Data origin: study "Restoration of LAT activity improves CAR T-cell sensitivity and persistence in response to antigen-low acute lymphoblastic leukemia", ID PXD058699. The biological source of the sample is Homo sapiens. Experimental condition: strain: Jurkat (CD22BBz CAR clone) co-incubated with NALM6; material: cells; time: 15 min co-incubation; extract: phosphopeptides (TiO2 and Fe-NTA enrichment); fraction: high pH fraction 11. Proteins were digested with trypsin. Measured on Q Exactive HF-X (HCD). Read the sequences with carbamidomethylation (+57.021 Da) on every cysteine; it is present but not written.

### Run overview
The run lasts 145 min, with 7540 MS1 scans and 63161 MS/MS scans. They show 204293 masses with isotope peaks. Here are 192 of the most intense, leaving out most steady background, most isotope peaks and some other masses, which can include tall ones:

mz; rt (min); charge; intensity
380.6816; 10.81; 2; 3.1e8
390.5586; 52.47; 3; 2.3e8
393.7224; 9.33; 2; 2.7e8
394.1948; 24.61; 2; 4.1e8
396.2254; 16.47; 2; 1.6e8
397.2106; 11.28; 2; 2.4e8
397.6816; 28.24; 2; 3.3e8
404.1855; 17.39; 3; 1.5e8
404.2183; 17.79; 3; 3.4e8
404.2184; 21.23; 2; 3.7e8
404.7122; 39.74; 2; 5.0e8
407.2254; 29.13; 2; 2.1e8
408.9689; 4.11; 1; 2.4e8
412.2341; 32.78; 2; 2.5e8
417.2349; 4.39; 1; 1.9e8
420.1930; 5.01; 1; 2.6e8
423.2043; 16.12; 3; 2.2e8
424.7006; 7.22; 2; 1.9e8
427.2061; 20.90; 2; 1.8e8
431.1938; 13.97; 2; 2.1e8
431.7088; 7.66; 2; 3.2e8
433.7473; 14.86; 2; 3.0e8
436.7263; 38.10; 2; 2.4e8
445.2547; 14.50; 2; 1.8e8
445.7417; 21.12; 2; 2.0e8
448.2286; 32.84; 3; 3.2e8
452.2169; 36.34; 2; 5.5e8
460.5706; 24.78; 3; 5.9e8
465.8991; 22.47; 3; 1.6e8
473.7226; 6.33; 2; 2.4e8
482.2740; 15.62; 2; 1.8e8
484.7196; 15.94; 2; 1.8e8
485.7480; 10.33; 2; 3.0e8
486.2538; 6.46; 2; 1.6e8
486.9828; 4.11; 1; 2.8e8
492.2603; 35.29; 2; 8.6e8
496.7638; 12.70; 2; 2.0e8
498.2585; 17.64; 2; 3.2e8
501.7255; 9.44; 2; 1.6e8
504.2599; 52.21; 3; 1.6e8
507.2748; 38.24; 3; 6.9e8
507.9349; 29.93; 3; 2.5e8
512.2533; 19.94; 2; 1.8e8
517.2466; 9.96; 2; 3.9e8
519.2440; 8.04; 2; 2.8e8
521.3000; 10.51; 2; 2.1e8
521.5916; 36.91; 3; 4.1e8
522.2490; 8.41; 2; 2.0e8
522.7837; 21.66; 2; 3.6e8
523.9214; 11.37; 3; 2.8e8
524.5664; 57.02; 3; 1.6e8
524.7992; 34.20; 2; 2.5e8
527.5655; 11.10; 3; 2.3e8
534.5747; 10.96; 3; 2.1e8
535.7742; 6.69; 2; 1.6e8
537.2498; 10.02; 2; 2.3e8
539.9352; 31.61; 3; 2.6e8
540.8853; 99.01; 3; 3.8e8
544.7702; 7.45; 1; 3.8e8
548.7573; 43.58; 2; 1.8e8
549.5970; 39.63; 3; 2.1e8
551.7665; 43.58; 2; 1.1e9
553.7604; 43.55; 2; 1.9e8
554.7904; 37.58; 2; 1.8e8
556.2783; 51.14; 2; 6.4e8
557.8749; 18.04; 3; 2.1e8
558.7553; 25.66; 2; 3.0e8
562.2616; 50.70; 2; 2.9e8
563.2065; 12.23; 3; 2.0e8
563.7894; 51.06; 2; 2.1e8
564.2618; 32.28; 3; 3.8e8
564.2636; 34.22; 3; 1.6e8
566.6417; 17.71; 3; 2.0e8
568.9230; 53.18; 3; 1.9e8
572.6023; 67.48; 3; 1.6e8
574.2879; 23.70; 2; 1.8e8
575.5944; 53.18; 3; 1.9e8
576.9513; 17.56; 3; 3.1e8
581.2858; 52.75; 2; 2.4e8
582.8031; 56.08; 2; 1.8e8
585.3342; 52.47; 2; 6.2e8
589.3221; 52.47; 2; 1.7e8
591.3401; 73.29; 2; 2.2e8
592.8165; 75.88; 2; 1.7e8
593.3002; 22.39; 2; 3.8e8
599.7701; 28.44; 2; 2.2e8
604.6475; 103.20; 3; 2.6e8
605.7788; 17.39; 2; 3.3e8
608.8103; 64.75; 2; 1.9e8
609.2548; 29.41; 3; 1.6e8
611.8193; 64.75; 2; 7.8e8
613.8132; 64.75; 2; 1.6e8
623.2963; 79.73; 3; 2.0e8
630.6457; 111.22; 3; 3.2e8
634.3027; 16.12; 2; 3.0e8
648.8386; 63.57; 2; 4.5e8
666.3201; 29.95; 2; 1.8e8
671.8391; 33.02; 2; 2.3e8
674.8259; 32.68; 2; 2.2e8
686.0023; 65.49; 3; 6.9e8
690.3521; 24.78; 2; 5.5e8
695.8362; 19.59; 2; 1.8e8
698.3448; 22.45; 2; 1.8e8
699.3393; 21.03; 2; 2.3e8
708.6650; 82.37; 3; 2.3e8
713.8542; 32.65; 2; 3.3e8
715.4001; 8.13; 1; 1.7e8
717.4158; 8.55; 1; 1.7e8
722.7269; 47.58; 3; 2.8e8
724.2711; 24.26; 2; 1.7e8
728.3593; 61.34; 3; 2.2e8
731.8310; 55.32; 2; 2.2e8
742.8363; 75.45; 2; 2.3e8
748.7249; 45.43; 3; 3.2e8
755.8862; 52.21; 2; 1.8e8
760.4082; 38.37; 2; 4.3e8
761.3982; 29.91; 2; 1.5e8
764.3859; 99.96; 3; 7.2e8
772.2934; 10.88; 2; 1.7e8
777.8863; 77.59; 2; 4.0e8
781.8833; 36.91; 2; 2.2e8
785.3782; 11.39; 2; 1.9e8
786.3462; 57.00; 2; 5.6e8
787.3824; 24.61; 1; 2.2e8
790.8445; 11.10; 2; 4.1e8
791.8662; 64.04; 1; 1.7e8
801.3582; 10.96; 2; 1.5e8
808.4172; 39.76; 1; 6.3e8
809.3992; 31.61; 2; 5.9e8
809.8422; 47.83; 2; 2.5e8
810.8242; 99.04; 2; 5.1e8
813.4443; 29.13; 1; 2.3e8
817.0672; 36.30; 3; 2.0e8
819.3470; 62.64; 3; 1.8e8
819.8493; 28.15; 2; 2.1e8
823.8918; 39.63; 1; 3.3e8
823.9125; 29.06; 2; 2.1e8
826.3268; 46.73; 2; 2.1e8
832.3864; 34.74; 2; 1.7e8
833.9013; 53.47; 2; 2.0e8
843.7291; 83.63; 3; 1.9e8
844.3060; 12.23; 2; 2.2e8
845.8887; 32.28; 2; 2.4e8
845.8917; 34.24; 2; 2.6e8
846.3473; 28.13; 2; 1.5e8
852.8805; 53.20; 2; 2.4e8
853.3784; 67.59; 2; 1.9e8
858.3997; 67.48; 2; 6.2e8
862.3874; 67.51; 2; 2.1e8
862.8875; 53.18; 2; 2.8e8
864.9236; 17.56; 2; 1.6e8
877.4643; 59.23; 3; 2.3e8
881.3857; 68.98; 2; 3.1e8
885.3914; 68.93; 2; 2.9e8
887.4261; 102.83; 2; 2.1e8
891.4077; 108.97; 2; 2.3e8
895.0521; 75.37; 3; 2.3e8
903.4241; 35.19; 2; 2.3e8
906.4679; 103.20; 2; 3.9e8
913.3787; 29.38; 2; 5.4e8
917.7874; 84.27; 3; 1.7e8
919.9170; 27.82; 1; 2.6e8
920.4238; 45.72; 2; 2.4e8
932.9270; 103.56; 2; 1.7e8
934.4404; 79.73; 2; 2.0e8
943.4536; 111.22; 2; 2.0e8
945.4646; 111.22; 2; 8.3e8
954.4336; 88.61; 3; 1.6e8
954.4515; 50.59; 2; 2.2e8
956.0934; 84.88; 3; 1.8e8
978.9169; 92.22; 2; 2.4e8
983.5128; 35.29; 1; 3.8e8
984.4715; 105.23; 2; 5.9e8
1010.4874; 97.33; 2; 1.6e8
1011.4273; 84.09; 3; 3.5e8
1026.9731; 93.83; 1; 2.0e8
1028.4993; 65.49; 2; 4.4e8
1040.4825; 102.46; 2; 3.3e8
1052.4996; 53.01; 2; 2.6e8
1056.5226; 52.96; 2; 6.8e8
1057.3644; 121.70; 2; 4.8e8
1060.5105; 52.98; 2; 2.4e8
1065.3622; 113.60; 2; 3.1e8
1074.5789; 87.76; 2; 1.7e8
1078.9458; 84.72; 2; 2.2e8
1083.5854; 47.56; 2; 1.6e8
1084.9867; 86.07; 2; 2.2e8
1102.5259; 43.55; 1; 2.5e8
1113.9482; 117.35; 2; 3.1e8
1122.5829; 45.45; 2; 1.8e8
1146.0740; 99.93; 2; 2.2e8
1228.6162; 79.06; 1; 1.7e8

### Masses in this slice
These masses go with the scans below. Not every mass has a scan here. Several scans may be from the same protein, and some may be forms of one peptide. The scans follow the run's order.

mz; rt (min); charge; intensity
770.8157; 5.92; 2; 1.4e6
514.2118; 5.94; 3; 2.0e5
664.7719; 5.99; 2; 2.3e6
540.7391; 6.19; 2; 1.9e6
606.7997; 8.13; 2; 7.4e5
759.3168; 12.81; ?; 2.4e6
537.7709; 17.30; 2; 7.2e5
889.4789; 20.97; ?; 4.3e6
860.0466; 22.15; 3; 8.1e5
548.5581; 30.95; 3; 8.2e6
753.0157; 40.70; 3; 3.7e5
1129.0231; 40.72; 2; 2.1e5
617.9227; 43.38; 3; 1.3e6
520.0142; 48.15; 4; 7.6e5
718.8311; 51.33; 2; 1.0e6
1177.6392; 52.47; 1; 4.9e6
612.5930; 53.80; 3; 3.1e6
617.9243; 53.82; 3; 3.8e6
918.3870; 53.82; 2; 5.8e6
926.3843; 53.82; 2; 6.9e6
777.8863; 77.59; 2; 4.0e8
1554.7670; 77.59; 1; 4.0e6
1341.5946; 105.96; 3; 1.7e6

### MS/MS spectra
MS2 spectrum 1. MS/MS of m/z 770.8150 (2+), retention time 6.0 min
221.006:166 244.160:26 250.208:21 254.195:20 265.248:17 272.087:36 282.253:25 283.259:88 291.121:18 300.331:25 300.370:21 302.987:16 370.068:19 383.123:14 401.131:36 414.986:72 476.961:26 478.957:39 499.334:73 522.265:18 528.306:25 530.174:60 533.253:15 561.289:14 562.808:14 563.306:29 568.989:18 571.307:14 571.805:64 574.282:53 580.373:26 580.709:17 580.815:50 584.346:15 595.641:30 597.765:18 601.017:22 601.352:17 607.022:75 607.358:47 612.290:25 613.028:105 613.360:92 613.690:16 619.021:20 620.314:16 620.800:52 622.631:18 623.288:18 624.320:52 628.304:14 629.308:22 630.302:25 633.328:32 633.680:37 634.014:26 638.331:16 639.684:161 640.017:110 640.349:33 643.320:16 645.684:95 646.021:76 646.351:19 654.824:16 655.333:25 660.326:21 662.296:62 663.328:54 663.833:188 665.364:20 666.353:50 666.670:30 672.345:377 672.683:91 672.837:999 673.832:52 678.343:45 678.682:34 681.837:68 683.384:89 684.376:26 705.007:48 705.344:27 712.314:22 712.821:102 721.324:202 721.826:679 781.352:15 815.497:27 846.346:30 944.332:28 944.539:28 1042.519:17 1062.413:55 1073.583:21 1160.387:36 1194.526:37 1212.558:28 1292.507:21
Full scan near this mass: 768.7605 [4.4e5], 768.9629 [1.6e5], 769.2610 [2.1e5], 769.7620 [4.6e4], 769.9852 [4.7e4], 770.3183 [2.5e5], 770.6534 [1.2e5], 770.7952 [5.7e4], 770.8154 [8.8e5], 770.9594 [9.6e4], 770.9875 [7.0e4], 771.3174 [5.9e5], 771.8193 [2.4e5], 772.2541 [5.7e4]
Ion assignments: parent-H3PO4++ (721.826); y6-H3PO4 (683.384); y2 (283.259); y4 (499.334); b6-H3PO4 (662.296); b5-H3PO4 (530.174); y10-H2O++ (620.800); y10-H3PO4++ (580.815); b10-H3PO4 (1160.387); b4-H3PO4 (401.131); b3-H3PO4 (272.087); b8-H3PO4 (944.332); y8-H3PO4 (944.539); y7-H3PO4 (815.497); b11-H3PO4 (1292.507); y9-H3PO4 (1073.583); b3 (370.068); y2-H2O (265.248); b10-H3PO4++ (580.709); y8 (1042.519); y11-H3PO4++ (638.331); y6 (781.352)
Call: S(ph)DSEEK(+4)S(ph)DSEK(+4)K(+4)
Chance of being right: 90%
Source protein: Translocation protein SEC62 (SEC62, Q99442)

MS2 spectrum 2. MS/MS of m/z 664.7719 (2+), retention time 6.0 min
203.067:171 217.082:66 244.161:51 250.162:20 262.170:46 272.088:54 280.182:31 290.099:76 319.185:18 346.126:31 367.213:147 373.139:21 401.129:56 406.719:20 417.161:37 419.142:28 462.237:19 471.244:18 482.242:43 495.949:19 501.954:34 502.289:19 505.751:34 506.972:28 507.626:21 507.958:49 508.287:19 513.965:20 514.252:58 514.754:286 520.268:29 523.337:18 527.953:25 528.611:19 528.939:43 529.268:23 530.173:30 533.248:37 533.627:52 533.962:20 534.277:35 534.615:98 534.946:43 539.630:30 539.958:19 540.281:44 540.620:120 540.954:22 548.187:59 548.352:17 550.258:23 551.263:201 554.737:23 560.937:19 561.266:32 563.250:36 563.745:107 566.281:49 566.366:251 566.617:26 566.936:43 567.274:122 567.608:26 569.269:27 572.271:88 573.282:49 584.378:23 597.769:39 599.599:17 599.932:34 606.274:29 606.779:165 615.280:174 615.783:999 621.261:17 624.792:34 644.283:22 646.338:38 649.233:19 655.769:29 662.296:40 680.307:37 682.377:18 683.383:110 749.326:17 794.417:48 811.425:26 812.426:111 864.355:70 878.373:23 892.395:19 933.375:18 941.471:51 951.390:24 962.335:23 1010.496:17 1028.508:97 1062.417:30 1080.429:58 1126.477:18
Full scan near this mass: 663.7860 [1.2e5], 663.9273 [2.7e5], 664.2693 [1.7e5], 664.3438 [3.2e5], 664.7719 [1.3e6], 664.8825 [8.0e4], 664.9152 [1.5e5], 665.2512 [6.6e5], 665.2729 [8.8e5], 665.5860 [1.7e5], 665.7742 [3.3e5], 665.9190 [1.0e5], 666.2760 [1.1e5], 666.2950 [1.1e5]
Ion assignments: parent-H3PO4++ (615.783); y9-H3PO4++ (514.754); y5-H3PO4 (551.263); b2 (203.067); y3 (367.213); y7-H3PO4 (812.426); y6-H3PO4 (683.383); y9++ (563.745); y9-H3PO4 (1028.508); y10-H3PO4++ (572.271); b3 (290.099); b8-H3PO4 (864.355); internal-SE (217.082); b5 (548.187); b10-H3PO4 (1080.429); b4-H2O (401.129); b3-H2O (272.088); y8-H3PO4 (941.471); y2-H2O (262.170); y4 (482.242); b6-H2O (662.296); b6 (680.307); internal-SEE (346.126); y2 (280.182); b5-H2O (530.173); parent-H2O++ (655.769); b4 (419.142); b9-H3PO4 (951.390); y9-H2O++ (554.737); b8 (962.335); y7-H3PO4++ (406.719); y5 (649.233); y7-H2O (892.395); y8-H3PO4++ (471.244); y9 (1126.477); y10++ (621.261); b7-H3PO4 (749.326)
Call: SDSEEK(+4)S(ph)DSEK(+4)
Chance of being right: 99%
Source protein: Translocation protein SEC62 (SEC62, Q99442)

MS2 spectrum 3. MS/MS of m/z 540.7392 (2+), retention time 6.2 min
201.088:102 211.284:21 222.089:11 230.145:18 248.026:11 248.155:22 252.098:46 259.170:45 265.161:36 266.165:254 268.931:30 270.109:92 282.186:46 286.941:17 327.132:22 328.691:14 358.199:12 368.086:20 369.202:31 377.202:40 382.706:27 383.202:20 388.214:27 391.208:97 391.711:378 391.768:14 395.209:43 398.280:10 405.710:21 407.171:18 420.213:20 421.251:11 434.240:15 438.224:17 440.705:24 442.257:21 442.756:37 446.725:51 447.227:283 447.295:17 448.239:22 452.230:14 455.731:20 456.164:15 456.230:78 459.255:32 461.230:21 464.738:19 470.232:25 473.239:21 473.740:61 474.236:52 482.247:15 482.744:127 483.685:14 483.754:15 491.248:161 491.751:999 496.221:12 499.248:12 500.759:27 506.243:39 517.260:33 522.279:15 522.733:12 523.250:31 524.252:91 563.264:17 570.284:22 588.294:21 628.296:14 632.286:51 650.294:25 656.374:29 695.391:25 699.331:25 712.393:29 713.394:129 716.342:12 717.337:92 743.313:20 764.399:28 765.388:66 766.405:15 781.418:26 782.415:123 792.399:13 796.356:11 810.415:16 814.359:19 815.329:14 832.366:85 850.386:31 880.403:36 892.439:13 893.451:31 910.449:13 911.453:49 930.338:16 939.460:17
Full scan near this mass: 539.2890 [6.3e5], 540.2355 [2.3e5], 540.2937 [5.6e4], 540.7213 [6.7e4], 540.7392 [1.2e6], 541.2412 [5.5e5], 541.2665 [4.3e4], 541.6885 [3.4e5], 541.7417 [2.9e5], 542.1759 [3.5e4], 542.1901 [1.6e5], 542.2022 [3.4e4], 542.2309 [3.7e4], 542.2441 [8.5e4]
Ion assignments: parent-H3PO4++ (491.751); y7-H3PO4++ (391.711); y2 (266.165); y6 (713.394); y7-H3PO4 (782.415); b2 (201.088); b7-H3PO4 (717.337); b3-H3PO4 (270.109); y4 (524.252); b8-H3PO4 (832.366); y8-H3PO4++ (456.230); y8-H3PO4 (911.453); y3 (395.209); y3-H2O (377.202); y4-H2O (506.243); y7 (880.403); b5-H3PO4 (459.255); y5 (656.374); y6-H2O (695.391); y7++ (440.705); y2-H2O (248.155); internal-GK(+4)EE (448.239); b4-H3PO4 (327.132); b6-H3PO4 (588.294); b3 (368.086); b8 (930.338); y5++ (328.691); y8-H2O++ (496.221)
Call: AES(ph)GK(+4)EEDK(+4)
Chance of being right: 99%
Source protein: Translocation protein SEC62 (SEC62, Q99442)

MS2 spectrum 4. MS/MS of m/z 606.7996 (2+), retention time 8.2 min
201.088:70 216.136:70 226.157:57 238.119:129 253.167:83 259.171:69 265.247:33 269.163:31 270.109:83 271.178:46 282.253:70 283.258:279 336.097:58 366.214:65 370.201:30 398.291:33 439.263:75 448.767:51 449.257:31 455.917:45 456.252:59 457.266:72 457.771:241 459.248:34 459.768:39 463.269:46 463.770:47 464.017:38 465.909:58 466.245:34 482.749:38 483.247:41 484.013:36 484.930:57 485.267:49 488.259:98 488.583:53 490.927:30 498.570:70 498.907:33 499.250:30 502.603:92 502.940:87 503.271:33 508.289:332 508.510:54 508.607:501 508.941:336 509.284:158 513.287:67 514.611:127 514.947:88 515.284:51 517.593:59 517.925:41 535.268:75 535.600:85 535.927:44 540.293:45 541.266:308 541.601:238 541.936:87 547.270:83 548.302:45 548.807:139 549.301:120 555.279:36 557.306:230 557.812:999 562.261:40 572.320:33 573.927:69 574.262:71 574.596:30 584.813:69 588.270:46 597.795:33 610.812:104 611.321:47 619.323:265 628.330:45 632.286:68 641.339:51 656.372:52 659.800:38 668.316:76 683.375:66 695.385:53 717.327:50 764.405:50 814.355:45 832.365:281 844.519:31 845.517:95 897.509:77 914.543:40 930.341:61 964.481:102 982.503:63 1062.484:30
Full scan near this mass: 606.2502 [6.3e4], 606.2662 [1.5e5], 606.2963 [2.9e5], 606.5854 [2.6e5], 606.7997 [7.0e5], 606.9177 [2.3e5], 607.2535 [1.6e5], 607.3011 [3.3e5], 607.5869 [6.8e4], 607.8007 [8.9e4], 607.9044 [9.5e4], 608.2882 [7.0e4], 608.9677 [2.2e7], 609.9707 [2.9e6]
Relative to scan 3, this peptide measures about 132.12 Da heavier. Recurring here: that scan's b2 and b8. Shifted by that mass: that scan's y2 to 398.291 (y3 here), y4 to 656.372 (y5 here), y6 to 845.517 (y7 here).
Ion assignments: parent-H3PO4++ (557.812); b8-H3PO4 (832.365); y2 (283.258); y8-H3PO4++ (457.771); b9-H3PO4 (964.481); y7 (845.517); b3-H3PO4 (270.109); b2 (201.088); b8 (930.341); y5 (656.372); b9-H3PO4++ isotope (483.247); y8-H3PO4 (914.543); b9-H3PO4++ (482.749); b5-H3PO4 (459.248); y3 (398.291); y2-H2O (265.247); parent-H2O++ (597.795)
Call: AES(ph)GK(+4)EEDK(+4)K(+4)
Chance of being right: 99%
Source protein: Translocation protein SEC62 (SEC62, Q99442)

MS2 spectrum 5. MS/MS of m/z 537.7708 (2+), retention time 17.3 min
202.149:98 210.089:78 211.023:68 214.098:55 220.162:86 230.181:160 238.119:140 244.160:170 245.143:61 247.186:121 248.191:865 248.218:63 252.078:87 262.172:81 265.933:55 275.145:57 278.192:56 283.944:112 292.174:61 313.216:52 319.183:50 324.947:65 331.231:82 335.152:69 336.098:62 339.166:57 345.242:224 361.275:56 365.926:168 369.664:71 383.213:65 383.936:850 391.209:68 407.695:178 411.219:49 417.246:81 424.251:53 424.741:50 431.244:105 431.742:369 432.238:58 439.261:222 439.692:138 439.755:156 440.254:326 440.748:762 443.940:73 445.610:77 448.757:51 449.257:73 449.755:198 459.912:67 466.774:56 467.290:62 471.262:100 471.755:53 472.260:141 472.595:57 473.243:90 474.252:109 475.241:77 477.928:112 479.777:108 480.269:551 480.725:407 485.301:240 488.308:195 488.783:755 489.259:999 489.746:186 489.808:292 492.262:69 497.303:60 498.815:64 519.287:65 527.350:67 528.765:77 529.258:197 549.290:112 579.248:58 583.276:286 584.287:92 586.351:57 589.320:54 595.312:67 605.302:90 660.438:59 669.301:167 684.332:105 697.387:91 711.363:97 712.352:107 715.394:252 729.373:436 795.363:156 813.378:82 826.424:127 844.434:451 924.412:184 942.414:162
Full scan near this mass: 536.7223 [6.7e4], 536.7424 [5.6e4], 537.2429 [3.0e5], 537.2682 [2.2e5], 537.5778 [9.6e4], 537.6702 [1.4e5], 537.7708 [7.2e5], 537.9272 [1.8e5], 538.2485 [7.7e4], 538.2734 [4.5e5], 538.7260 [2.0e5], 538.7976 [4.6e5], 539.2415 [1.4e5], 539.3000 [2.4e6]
Ion assignments: y2 (248.191); parent-H3PO4++ (488.783); y8-H3PO4 (844.434); b7-H3PO4 (729.373); y5 (583.276); y7-H3PO4 (715.394); y5-H3PO4 (485.301); parent-NH3++ (529.258); b8 (924.412); b2-H2O (244.160); y8 (942.414); y2-H2O (230.181); y7-H2O (795.363); b4-NH3++ (238.119); b8-H3PO4 (826.424); b4-H2O (474.252); y6 (684.332); y7 (813.378); y3-H3PO4 (331.231); b2 (262.172); parent-H2O++ (528.765); b4-NH3 (475.241); b4 (492.262); b3 (391.209); internal-PGT(ph) (336.098); b2-NH3 (245.143); y6-H3PO4 (586.351); b5 (589.320)
Call: K(+4)EETPGT(ph)PK(+4)
Chance of being right: 99%
Source protein: Translocation protein SEC62 (SEC62, Q99442)

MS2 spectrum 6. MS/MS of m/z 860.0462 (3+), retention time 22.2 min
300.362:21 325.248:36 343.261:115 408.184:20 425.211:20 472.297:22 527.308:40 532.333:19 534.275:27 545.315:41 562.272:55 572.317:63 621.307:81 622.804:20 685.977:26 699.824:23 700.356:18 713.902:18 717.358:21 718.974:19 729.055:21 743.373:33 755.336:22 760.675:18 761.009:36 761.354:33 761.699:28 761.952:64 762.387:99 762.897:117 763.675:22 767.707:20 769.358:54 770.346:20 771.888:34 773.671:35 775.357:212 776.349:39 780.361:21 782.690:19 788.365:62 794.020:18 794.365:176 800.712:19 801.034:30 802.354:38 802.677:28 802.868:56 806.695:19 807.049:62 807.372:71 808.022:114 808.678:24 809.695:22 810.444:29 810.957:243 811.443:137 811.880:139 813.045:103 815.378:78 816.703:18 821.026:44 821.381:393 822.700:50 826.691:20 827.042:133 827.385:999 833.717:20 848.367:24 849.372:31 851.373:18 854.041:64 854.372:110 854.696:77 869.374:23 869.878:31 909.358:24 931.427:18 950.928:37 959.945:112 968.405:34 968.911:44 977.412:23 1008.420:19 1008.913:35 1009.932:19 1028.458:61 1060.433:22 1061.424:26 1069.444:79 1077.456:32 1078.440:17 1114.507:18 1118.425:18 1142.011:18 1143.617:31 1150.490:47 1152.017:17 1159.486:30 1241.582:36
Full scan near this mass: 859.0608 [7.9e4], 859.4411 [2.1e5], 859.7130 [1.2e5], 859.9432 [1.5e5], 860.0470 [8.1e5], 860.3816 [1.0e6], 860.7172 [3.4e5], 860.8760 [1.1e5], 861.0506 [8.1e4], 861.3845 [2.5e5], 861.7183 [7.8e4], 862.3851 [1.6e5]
Ion assignments: parent-H3PO4+++ (827.385); a9 (821.381); y2 (343.261); y18-H3PO4++ (959.945); parent-NH3+++ (854.372); b22-H3PO4++ (1069.444); parent-H2O+++ (854.041); y19-H3PO4++ (1028.458); b17-H3PO4++ (802.868); b6 (562.272); b23-H3PO4++ (1150.490); b20-H3PO4++ isotope (968.911); y4 (545.315); y4-H2O (527.308); y2-H2O (325.248); y18++ (1008.913); b20-H3PO4++ (968.405); y6-H2O (743.373); y19++ (1077.456); b9 (849.372); a6 (534.275); b18++ (909.358); b15++ (699.824); b5 (425.211); y10-H3PO4++ (622.804); b5-NH3 (408.184); b20-H2O++ (1008.420); b22++ (1118.425); y17-H3PO4++ (931.427)
Call: VGPGNHGTEGSGGER(+6)HS(ph)DTDSDR(+6)R(+6)
Chance of being right: 35%
Other possibilities: VGPGNHGTEGSGGER(+6)HSDT(ph)DSDR(+6)R(+6) (prob. 25%); VGPGNHGTEGSGGER(+6)HSDTDS(ph)DR(+6)R(+6) (prob. 15%); VGPGNHGTEGS(ph)GGER(+6)HSDTDSDR(+6)R(+6) (prob. 10%)
Source protein: Translocation protein SEC62 (SEC62, Q99442)

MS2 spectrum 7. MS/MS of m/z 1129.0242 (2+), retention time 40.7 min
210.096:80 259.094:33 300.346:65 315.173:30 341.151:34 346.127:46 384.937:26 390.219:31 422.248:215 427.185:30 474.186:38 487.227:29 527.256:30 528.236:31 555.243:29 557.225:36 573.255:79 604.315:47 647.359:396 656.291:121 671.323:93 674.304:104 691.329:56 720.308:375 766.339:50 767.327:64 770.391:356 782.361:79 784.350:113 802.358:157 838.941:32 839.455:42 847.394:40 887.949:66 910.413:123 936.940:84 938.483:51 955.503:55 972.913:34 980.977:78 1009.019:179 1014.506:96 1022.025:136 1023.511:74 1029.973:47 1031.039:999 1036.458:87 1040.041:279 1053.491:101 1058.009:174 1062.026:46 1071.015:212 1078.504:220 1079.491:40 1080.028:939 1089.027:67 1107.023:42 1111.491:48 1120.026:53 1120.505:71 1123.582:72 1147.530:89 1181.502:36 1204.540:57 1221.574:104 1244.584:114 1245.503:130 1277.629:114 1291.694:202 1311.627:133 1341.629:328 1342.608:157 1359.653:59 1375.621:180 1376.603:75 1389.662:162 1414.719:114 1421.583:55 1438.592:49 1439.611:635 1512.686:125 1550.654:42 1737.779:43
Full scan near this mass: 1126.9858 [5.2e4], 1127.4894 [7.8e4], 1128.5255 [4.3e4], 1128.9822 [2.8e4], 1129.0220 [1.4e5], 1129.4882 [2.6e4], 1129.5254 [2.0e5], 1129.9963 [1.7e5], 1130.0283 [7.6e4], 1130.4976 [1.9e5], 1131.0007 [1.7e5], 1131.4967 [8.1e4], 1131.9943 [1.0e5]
Ion assignments: parent-H3PO4++ (1080.028); y6 (647.359); b8-H3PO4 (770.391); y21++ (1078.504); y4 (422.248); y14-H3PO4 (1291.694); y14 (1389.662); b16-H3PO4 (1512.686); y12 (1221.574); y10 (1053.491); b10 (1036.458); y18++ (936.940); y20-H3PO4++ (980.977); y12-H3PO4 (1123.582); parent-NH3++ (1120.505); y18-H3PO4++ (887.949); b12 (1204.540); y10-H3PO4 (955.503); parent-H2O++ (1120.026); b10-H3PO4 (938.483); y20++ (1029.973); b6 (604.315); b18-H3PO4 (1737.779)
Call: TPADR(+6)GPS(ph)PAPAPAAS(ph)PQPGSR(+6)
Chance of being right: 90%
Source protein: Zinc finger protein ZFPM1 (ZFPM1, Q8IX07)

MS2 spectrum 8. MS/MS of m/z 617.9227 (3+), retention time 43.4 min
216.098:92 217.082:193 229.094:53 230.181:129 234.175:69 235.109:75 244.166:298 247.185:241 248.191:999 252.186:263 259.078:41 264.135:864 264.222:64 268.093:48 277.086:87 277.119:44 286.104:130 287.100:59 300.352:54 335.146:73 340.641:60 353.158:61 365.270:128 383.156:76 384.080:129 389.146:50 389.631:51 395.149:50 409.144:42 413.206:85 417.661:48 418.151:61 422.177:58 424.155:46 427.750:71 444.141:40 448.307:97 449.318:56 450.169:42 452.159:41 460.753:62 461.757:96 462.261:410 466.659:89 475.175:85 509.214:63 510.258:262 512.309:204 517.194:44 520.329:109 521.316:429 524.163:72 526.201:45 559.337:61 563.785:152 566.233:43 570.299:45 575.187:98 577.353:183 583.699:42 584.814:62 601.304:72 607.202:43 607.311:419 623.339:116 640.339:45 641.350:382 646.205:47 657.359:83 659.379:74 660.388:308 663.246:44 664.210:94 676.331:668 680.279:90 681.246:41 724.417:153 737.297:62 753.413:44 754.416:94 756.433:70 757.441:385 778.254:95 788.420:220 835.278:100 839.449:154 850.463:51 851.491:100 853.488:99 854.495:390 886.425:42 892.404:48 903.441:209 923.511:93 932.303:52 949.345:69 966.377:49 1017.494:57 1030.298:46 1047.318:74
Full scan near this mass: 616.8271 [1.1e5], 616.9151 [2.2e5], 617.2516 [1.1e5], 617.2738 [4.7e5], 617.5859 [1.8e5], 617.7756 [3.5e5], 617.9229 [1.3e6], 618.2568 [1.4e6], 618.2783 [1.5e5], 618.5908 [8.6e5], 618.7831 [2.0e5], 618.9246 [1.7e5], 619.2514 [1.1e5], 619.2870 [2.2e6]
Ion assignments: y5 (641.350); y2 (252.186); y6 (788.420); y7 (903.441); y4 (512.309); y5-CH4SO (577.353); y7-CH4SO (839.449); y6-CH4SO (724.417); y3 (365.270); y5-H2O (623.339); b8 (835.278); y4-CH4SO (448.307); b7 (778.254); b6 (664.210); b2 (216.098); b7-H3PO4 (680.279); b10-NH3 (1047.318); b3-H2O (335.146); b10-NH3++ (524.163); y2-H2O (234.175); b5-H3PO4 (509.214); b8-H3PO4 (737.297); b3 (353.158); b7-H3PO4++ (340.641); internal-GND (287.100); b4-H3PO4 (422.177); y8 (1017.494); internal-GNG (229.094); b7++ (389.631); b10-H3PO4 (966.377); b6-H2O (646.205); internal-FEM(ox) (424.155); b6-H3PO4 (566.233); y7-NH3 (886.425)
Call: SQHS(ph)SGNGNDFEM(ox)ITK(+4)
Chance of being right: 80%
Other possibilities: SQHSS(ph)GNGNDFEM(ox)ITK(+4) (prob. 15%)
Source protein: Translocation protein SEC62 (SEC62, Q99442)

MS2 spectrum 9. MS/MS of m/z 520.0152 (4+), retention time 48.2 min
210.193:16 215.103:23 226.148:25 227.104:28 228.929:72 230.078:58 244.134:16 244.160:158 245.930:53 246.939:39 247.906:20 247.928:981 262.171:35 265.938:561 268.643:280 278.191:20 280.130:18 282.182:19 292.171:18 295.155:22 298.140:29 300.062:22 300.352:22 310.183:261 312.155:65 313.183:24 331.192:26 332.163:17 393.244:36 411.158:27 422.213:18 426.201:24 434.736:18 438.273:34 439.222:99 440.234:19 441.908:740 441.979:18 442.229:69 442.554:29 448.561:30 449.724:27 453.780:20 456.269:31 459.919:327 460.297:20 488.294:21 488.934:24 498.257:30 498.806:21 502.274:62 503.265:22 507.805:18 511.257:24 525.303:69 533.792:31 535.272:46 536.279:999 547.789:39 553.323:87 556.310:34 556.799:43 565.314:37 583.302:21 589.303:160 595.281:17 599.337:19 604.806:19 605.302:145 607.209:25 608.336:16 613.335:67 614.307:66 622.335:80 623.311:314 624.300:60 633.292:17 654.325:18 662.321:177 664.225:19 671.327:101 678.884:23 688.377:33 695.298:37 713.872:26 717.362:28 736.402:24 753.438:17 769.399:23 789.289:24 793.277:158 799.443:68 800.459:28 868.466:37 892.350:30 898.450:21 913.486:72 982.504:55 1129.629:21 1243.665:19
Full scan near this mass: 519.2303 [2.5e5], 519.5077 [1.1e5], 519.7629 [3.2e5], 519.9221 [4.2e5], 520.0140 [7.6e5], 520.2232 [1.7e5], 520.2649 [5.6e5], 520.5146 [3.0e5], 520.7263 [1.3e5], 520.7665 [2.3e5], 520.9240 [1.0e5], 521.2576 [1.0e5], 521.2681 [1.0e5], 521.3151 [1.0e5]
Ion assignments: y4 (536.279); y5 (623.311); y4++ (268.643); y2 (310.183); b11-H2O++ (662.321); b2-H2O (244.160); y5-H2O (605.302); b11++ (671.327); y3 (439.222); b11-H3PO4++ (622.335); internal-VDNL (442.229); b10++ (614.307); y5++ (312.155); b9-H2O++ (547.789); b10-H3PO4++ (565.314); b2 (262.171); b8-H2O++ (498.257); b3-H2O (411.158); b7-H2O++ (449.724); b3-H3PO4 (331.192); y6 (736.402); internal-PVDN (426.201); b6-H2O (769.399); b12-H3PO4++ (678.884); b7-H2O (898.450); internal-PVR(+6)E (488.294); b10-H3PO4 (1129.629); b11-H3PO4 (1243.665); y2-H2O (292.171); b9-H3PO4++ (507.805)
Call: EK(+4)S(ph)PVR(+6)EPVDNLSPEER(+6)
Chance of being right: 99%
Source protein: Probable RNA-binding protein 23 (RBM23, Q86U06)

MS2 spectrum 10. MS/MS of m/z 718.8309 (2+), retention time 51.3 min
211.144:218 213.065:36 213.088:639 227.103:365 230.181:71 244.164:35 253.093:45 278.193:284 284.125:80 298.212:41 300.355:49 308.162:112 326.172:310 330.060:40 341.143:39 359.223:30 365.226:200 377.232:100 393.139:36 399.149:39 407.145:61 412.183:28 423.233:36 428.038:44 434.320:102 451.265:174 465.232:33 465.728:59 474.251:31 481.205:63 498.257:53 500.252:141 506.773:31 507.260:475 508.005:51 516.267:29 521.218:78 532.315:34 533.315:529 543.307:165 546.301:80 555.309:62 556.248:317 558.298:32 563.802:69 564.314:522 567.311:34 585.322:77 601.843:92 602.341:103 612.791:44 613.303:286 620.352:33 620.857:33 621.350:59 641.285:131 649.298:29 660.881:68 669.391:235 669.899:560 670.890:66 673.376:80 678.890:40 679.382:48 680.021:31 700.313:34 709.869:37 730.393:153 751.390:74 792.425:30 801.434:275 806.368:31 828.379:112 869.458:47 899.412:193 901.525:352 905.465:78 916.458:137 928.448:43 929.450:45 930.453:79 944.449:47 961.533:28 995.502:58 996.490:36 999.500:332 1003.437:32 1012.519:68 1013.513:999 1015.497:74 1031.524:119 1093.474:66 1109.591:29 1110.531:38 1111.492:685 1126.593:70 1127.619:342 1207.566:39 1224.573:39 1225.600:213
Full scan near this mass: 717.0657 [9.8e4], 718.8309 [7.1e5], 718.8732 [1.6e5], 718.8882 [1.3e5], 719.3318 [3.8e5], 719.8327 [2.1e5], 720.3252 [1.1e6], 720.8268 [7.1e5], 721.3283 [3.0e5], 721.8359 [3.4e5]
Ion assignments: y11-H3PO4 (1013.513); y11 (1111.492); b2 (213.088); y5 (533.315); y11-H3PO4++ (507.260); y11++ (556.248); b3 (326.172); y9-H3PO4 (801.434); internal-PL (211.144); y3 (365.226); y9 (899.412); y8-H3PO4 (730.393); y10-H3PO4 (916.458); b3-H2O (308.162); y8 (828.379); y6-H3PO4 (602.341); y7-H3PO4 (673.376); internal-PDA (284.125); y12-H3PO4 (1126.593); y12-H3PO4++ (563.802); y11-H2O (1093.474); y12++ (612.791); y12 (1224.573); y6 (700.313); b9-H3PO4 (806.368); internal-PDAGA (412.183)
Call: DPLPDAGAS(ph)PAPSR(+6)
Chance of being right: 99%
Source protein: Protein phosphatase 1D (PPM1D, O15297)

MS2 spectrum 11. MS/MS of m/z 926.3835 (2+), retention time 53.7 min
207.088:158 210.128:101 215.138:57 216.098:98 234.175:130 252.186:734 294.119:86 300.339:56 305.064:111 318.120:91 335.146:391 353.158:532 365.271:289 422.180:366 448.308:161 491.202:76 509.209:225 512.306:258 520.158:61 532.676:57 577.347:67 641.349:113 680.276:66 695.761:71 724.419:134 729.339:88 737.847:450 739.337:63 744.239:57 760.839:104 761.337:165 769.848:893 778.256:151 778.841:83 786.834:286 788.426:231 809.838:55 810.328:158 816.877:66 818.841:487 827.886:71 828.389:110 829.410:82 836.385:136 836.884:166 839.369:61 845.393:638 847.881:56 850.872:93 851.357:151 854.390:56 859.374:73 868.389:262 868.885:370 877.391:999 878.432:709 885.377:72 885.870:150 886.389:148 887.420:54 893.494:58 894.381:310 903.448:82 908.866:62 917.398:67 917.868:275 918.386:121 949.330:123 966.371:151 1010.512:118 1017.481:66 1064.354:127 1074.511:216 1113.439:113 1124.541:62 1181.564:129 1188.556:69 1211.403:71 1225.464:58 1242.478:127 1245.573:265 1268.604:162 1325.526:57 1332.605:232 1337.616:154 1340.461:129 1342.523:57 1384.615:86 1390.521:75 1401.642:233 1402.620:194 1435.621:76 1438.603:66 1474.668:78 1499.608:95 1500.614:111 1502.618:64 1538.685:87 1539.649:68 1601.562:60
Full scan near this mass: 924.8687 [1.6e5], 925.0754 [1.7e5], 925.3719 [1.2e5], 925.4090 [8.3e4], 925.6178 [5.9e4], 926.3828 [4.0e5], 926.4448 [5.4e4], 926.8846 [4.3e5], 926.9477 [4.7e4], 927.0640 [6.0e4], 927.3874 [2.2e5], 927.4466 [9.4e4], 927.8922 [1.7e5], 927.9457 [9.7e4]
Ion assignments: parent-H3PO4++ (877.391); y14-H3PO4++ (769.848); y2 (252.186); b3 (353.158); y14++ (818.841); b3-H2O (335.146); b4-H3PO4 (422.180); parent-CH4SO++ (894.381); y3 (365.271); y14-CH4SO++ (786.834); parent-NH3++ (917.868); y11 (1245.573); y4 (512.306); y13-H3PO4 (1401.642); y12 (1332.605); y6 (788.426); b5-H3PO4 (509.209); y9 (1074.511); y12-CH4SO (1268.604); y4-CH4SO (448.308); y14-NH3++ (810.328); b7 (778.256); b10-H3PO4 (966.371); y6-CH4SO (724.419); y2-H2O (234.175); b12 (1340.461); b10 (1064.354); b12-H3PO4 (1242.478); b9 (949.330); y9-CH4SO (1010.512); b11-H3PO4 (1113.439); y5 (641.349); internal-HS(ph) (305.064); y13 isotope (1500.614); b2 (216.098); y13 (1499.608); y14-H3PO4 (1538.685); y7 (903.448); b11 (1211.403); y10 (1188.556); y5-CH4SO (577.347); y8 (1017.481); b7-H3PO4 (680.276); b14-H3PO4 (1502.618); b4 (520.158); b10++ (532.676); internal-IT (215.138); y14-H2O++ (809.838)
Call: SQHS(ph)SGNGNDFEM(ox)ITK(+4)
Chance of being right: 99%
Source protein: Translocation protein SEC62 (SEC62, Q99442)

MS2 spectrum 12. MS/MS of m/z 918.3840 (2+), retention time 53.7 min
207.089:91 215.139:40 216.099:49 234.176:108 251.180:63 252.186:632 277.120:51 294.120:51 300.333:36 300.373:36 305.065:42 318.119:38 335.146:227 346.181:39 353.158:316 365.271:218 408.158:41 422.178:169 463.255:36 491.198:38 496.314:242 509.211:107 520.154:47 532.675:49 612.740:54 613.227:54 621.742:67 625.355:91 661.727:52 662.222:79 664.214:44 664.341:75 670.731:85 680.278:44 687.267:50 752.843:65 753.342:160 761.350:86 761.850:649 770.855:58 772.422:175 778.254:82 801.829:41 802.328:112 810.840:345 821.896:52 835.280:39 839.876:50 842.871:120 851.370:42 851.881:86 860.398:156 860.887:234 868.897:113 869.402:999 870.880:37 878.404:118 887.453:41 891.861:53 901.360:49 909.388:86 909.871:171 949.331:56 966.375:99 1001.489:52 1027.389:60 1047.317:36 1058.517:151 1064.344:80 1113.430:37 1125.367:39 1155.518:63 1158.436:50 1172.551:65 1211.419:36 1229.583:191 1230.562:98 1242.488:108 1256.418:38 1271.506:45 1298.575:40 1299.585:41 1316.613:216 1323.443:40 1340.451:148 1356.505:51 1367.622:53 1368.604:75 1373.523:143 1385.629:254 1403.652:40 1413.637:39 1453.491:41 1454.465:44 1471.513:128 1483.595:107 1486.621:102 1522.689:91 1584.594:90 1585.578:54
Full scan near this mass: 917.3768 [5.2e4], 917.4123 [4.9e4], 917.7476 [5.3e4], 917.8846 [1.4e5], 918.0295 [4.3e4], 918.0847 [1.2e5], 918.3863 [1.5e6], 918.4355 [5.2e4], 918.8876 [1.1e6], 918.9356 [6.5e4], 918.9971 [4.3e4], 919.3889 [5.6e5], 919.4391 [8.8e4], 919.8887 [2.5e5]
Compared with scan 11, the neutral mass is about 16.00 Da lighter. Shared peaks include scan 11's b7, b9, b10, b10++, b11, b12, y2 and y3. Shifted by that mass: that scan's y4 to 496.314, y5 to 625.355, y6 to 772.422, y7 to 887.453, y8 to 1001.489.
Ion assignments: parent-H3PO4++ (869.402); y14-H3PO4++ (761.850); y2 (252.186); y14++ (810.840); b3 (353.158); y13-H3PO4 (1385.629); y4 (496.314); b3-H2O (335.146); y3 (365.271); y12 (1316.613); y11 (1229.583); y6 (772.422); parent-NH3++ (909.871); b4-H3PO4 (422.178); y9 (1058.517); b12 (1340.451); b13-H3PO4 (1373.523); b13 (1471.513); y14-NH3++ (802.328); y2-H2O (234.176); b12-H3PO4 (1242.488); b5-H3PO4 (509.211); y13 (1483.595); b14-H3PO4 (1486.621); b10-H3PO4 (966.375); y5 (625.355); y14-H3PO4 (1522.689); b14 (1584.594); parent-H2O++ (909.388); b12++ (670.731); b7 (778.254); b10 (1064.344); b12-NH3++ (662.222); b12-H3PO4++ (621.742); y10 (1172.551); y10-NH3 (1155.518); b9 (949.331); b12-H2O++ (661.727); y8 (1001.489); internal-FE (277.120); b13-H3PO4++ (687.267); b2 (216.099); b10++ (532.675); b4 (520.154); b7-H3PO4 (680.278); b6 (664.214); b13-NH3 (1454.465); internal-HS(ph) (305.065); y14-H2O++ (801.829); y7 (887.453); internal-FEM (408.158); y12-NH3 (1299.585); b13-H2O (1453.491); b12-NH3 (1323.443); internal-IT (215.139); internal-MIT (346.181); b8 (835.280); b11-H3PO4 (1113.430); b10-NH3 (1047.317); b11 (1211.419)
Call: SQHS(ph)SGNGNDFEMITK(+4)
Chance of being right: 99%
Source protein: Translocation protein SEC62 (SEC62, Q99442)

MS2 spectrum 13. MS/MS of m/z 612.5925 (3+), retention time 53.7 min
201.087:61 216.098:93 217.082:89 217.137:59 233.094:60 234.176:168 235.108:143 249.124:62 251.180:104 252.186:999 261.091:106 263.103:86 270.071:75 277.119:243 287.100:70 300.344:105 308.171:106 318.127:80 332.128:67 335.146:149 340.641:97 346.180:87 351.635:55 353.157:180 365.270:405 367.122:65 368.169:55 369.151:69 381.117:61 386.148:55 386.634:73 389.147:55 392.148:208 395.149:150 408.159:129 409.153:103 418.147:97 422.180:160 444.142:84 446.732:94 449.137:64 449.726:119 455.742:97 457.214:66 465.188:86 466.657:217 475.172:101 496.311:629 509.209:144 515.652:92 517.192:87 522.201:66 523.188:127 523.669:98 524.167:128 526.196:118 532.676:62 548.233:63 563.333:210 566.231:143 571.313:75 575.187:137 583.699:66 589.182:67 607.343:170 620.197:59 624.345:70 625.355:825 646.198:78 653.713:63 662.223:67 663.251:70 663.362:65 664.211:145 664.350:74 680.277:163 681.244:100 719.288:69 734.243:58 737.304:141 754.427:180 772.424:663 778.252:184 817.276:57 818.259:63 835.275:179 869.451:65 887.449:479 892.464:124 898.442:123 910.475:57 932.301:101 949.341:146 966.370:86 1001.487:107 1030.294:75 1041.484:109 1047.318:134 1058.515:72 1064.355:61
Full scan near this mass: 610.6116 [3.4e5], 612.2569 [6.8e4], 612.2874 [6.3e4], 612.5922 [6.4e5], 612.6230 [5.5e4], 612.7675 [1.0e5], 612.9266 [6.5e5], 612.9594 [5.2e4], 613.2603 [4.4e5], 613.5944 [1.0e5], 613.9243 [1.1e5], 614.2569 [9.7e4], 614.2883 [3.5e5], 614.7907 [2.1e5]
The same neutral mass as scan 12, in a different charge state and at about the same time. The peaks in common include scan 12's y2, y3, y4, y5, y6, y7, y8 and y9.
Ion assignments: y2 (252.186); y5 (625.355); y6 (772.424); y4 (496.311); y7 (887.449); y3 (365.270); internal-FE (277.119); internal-DFE (392.148); b7 (778.252); b3 (353.157); b8 (835.275); y5-H2O (607.343); y2-H2O (234.176); b7-H3PO4 (680.277); b4-H3PO4 (422.180); b3-H2O (335.146); b6 (664.211); b5-H3PO4 (509.209); internal-DF-CO (235.108); b6-H3PO4 (566.231); b8-H3PO4 (737.304); b10-NH3 (1047.318); internal-FEM (408.159); b10-NH3++ (524.167); internal-DFEM (523.188); y9-NH3 (1041.484); y8 (1001.487); internal-EM (261.091); b10-H2O++ (523.669); b7-H3PO4++ (340.641); b2 (216.098); internal-MIT (346.180); b10-H3PO4 (966.370); internal-DF (263.103); b6-H2O (646.198); y9 (1058.515); internal-GND (287.100); b8-H3PO4++ (369.151); b5-H2O (589.182); b12-NH3++ (662.223); b10++ (532.676); internal-FE-CO (249.124); b7-NH3++ (381.117); b10 (1064.355); internal-EM-CO (233.094)
Call: SQHS(ph)SGNGNDFEMITK(+4)
Chance of being right: 85%
Other possibilities: SQHSS(ph)GNGNDFEMITK(+4) (prob. 10%)
Source protein: Translocation protein SEC62 (SEC62, Q99442)

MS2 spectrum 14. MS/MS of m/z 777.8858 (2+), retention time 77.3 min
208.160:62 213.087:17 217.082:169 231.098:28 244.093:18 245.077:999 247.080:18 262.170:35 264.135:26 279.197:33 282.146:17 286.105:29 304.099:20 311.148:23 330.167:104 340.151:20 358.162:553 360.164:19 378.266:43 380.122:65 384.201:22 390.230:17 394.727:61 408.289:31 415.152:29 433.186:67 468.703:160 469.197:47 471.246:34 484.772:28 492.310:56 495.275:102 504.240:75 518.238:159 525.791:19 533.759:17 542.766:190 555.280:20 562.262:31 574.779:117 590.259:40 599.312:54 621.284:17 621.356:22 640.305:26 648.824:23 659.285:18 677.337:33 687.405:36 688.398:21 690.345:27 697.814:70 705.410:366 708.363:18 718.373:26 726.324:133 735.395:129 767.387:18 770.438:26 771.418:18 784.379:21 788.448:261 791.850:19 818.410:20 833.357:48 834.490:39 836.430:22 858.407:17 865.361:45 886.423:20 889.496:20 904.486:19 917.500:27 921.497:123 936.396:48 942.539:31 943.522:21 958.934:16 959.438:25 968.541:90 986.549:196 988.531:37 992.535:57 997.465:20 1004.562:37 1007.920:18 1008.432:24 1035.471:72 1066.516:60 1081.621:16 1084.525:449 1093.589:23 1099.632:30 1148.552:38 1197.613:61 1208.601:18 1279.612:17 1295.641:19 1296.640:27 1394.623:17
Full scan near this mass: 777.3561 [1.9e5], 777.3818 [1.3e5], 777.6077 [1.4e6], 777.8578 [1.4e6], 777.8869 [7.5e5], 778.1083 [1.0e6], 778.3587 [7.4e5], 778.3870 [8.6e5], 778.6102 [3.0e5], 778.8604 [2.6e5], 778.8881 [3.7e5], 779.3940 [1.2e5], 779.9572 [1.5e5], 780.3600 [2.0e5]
Ion assignments: b2 (245.077); b3 (358.162); y9 (1084.525); y6 (705.410); y7-H3PO4 (788.448); y9-H3PO4 (986.549); y9++ (542.766); a2 (217.082); a3 (330.167); y4 (495.275); internal-PTT(ph) (380.122); y7-H3PO4++ (394.727); y10 (1197.613); y9-H2O (1066.516); y10++ (599.312); internal-PTT(ph)PI (590.259); y6-H2O (687.405); y2-NH3 (262.170); b4 (471.246); y2 (279.197); y10-H3PO4 (1099.632); y8-H3PO4 (889.496); b3-H2O (340.151); y7 (886.423); internal-PISEQ (555.280); y9-H2O++ (533.759); y3-H2O (390.230)
Call: DEILPTT(ph)PISEQK(+4)
Chance of being right: 99%
Source protein: Small ribosomal subunit protein uS3 (RPS3, P23396)

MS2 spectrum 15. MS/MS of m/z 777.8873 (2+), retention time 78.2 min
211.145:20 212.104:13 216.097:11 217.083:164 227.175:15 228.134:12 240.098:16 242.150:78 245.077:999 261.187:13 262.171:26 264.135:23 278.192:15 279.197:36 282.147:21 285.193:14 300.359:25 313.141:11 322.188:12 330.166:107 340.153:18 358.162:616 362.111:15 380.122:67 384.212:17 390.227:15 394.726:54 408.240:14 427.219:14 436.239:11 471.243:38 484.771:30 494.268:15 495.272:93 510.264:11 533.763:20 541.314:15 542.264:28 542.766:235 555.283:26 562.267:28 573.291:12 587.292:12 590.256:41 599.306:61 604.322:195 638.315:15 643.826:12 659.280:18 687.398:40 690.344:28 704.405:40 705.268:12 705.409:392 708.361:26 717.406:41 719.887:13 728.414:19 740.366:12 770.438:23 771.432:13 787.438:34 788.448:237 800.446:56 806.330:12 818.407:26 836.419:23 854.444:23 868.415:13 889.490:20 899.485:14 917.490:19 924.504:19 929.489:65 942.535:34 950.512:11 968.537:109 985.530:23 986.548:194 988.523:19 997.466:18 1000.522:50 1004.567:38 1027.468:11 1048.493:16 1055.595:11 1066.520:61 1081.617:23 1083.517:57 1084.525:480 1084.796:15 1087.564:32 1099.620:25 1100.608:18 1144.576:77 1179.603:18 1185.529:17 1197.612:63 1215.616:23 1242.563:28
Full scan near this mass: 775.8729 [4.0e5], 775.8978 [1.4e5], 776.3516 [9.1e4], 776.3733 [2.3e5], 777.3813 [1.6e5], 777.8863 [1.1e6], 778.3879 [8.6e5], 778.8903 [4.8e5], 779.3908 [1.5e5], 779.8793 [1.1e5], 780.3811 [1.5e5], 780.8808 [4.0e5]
The same precursor as scan 14. Shared peaks include that scan's b4, y2, y4, y6, y9, y9++, y10 and y10++.
Ion assignments: b2 (245.077); b3 (358.162); y9 (1084.525); y6 (705.409); y7-H3PO4 (788.448); y9++ (542.766); y9-H3PO4 (986.548); a2 (217.083); a3 (330.166); y4 (495.272); internal-PTT(ph) (380.122); y10 (1197.612); y9-H2O (1066.520); y10++ (599.306); y7-H3PO4++ (394.726); internal-PTT(ph)PI (590.256); y6-H2O (687.398); b4 (471.243); y2 (279.197); y2-NH3 (262.171); y9-H2O++ (533.763); internal-LP (211.145); y8-H3PO4 (889.490); b3-H2O (340.153); y10-H2O (1179.603); internal-PTT(ph)-H2O (362.111); internal-IL (227.175); y3-H2O (390.227); y3 (408.240); internal-PISE (427.219); y2-H2O (261.187); y7-H2O (868.415)
Call: DEILPTT(ph)PISEQK(+4)
Chance of being right: 99%
Source protein: Small ribosomal subunit protein uS3 (RPS3, P23396)

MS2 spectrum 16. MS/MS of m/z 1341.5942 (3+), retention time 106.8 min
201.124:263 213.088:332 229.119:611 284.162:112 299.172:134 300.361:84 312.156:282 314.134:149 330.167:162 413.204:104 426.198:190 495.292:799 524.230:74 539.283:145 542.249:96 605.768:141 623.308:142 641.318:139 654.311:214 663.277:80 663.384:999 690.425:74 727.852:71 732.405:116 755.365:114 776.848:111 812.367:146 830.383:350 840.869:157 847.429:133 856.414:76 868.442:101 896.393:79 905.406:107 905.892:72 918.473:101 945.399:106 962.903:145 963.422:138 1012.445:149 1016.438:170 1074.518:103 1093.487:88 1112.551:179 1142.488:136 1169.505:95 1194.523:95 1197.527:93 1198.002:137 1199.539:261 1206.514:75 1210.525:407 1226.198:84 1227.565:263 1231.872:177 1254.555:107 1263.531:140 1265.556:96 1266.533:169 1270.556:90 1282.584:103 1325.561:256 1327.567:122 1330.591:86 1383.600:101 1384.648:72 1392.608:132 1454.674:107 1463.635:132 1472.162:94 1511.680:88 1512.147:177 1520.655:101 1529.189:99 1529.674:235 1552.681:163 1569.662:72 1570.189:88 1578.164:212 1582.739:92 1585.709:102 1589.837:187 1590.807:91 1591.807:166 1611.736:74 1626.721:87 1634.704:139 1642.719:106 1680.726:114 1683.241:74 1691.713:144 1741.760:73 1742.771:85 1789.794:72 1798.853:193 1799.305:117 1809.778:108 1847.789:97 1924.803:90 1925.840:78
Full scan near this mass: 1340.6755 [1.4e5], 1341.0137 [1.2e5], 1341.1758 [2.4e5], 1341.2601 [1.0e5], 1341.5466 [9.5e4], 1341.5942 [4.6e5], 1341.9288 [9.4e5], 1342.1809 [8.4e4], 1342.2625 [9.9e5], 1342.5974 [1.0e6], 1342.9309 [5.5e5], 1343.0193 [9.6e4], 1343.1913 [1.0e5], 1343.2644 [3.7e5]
Ion assignments: none
Call: not identified

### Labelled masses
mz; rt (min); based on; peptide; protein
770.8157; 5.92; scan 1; S(ph)DSEEK(+4)S(ph)DSEK(+4)K(+4); SEC62
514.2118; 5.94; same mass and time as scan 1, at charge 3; S(ph)DSEEK(+4)S(ph)DSEK(+4)K(+4); SEC62
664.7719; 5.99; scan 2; SDSEEK(+4)S(ph)DSEK(+4); SEC62
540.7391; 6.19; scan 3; AES(ph)GK(+4)EEDK(+4); SEC62
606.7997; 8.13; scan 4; AES(ph)GK(+4)EEDK(+4)K(+4); SEC62
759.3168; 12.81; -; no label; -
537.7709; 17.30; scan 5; K(+4)EETPGT(ph)PK(+4); SEC62
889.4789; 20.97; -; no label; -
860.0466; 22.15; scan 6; VGPGNHGTEGSGGER(+6)HS(ph)DTDSDR(+6)R(+6) (site uncertain); SEC62
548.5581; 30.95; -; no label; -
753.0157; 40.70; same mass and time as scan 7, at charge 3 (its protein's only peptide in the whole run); TPADR(+6)GPS(ph)PAPAPAAS(ph)PQPGSR(+6); ZFPM1 (rests on one peptide)
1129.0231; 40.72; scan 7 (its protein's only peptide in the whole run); TPADR(+6)GPS(ph)PAPAPAAS(ph)PQPGSR(+6); ZFPM1 (rests on one peptide)
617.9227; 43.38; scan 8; SQHS(ph)SGNGNDFEM(ox)ITK(+4) (site uncertain); SEC62
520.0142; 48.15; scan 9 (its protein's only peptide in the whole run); EK(+4)S(ph)PVR(+6)EPVDNLSPEER(+6); RBM23 (rests on one peptide)
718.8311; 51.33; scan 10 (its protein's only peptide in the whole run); DPLPDAGAS(ph)PAPSR(+6); PPM1D (rests on one peptide)
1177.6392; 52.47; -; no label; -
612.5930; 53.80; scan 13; SQHS(ph)SGNGNDFEMITK(+4) (site uncertain); SEC62
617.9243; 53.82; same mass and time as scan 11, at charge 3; SQHS(ph)SGNGNDFEM(ox)ITK(+4); SEC62
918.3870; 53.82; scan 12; SQHS(ph)SGNGNDFEMITK(+4); SEC62
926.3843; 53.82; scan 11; SQHS(ph)SGNGNDFEM(ox)ITK(+4); SEC62
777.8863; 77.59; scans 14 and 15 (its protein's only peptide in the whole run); DEILPTT(ph)PISEQK(+4); RPS3 (rests on one peptide)
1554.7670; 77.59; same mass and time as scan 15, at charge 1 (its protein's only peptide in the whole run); DEILPTT(ph)PISEQK(+4); RPS3 (rests on one peptide)
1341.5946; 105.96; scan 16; no label; -

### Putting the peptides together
- Scans 1, 2, 3, 4, 5, 6, 8, 11, 12 and 13: 7 peptides of Translocation protein SEC62 (SEC62, Q99442). These scans cover residues 115-124, 152-160, 307-318, 325-348 and 353-368 of its 399 residues.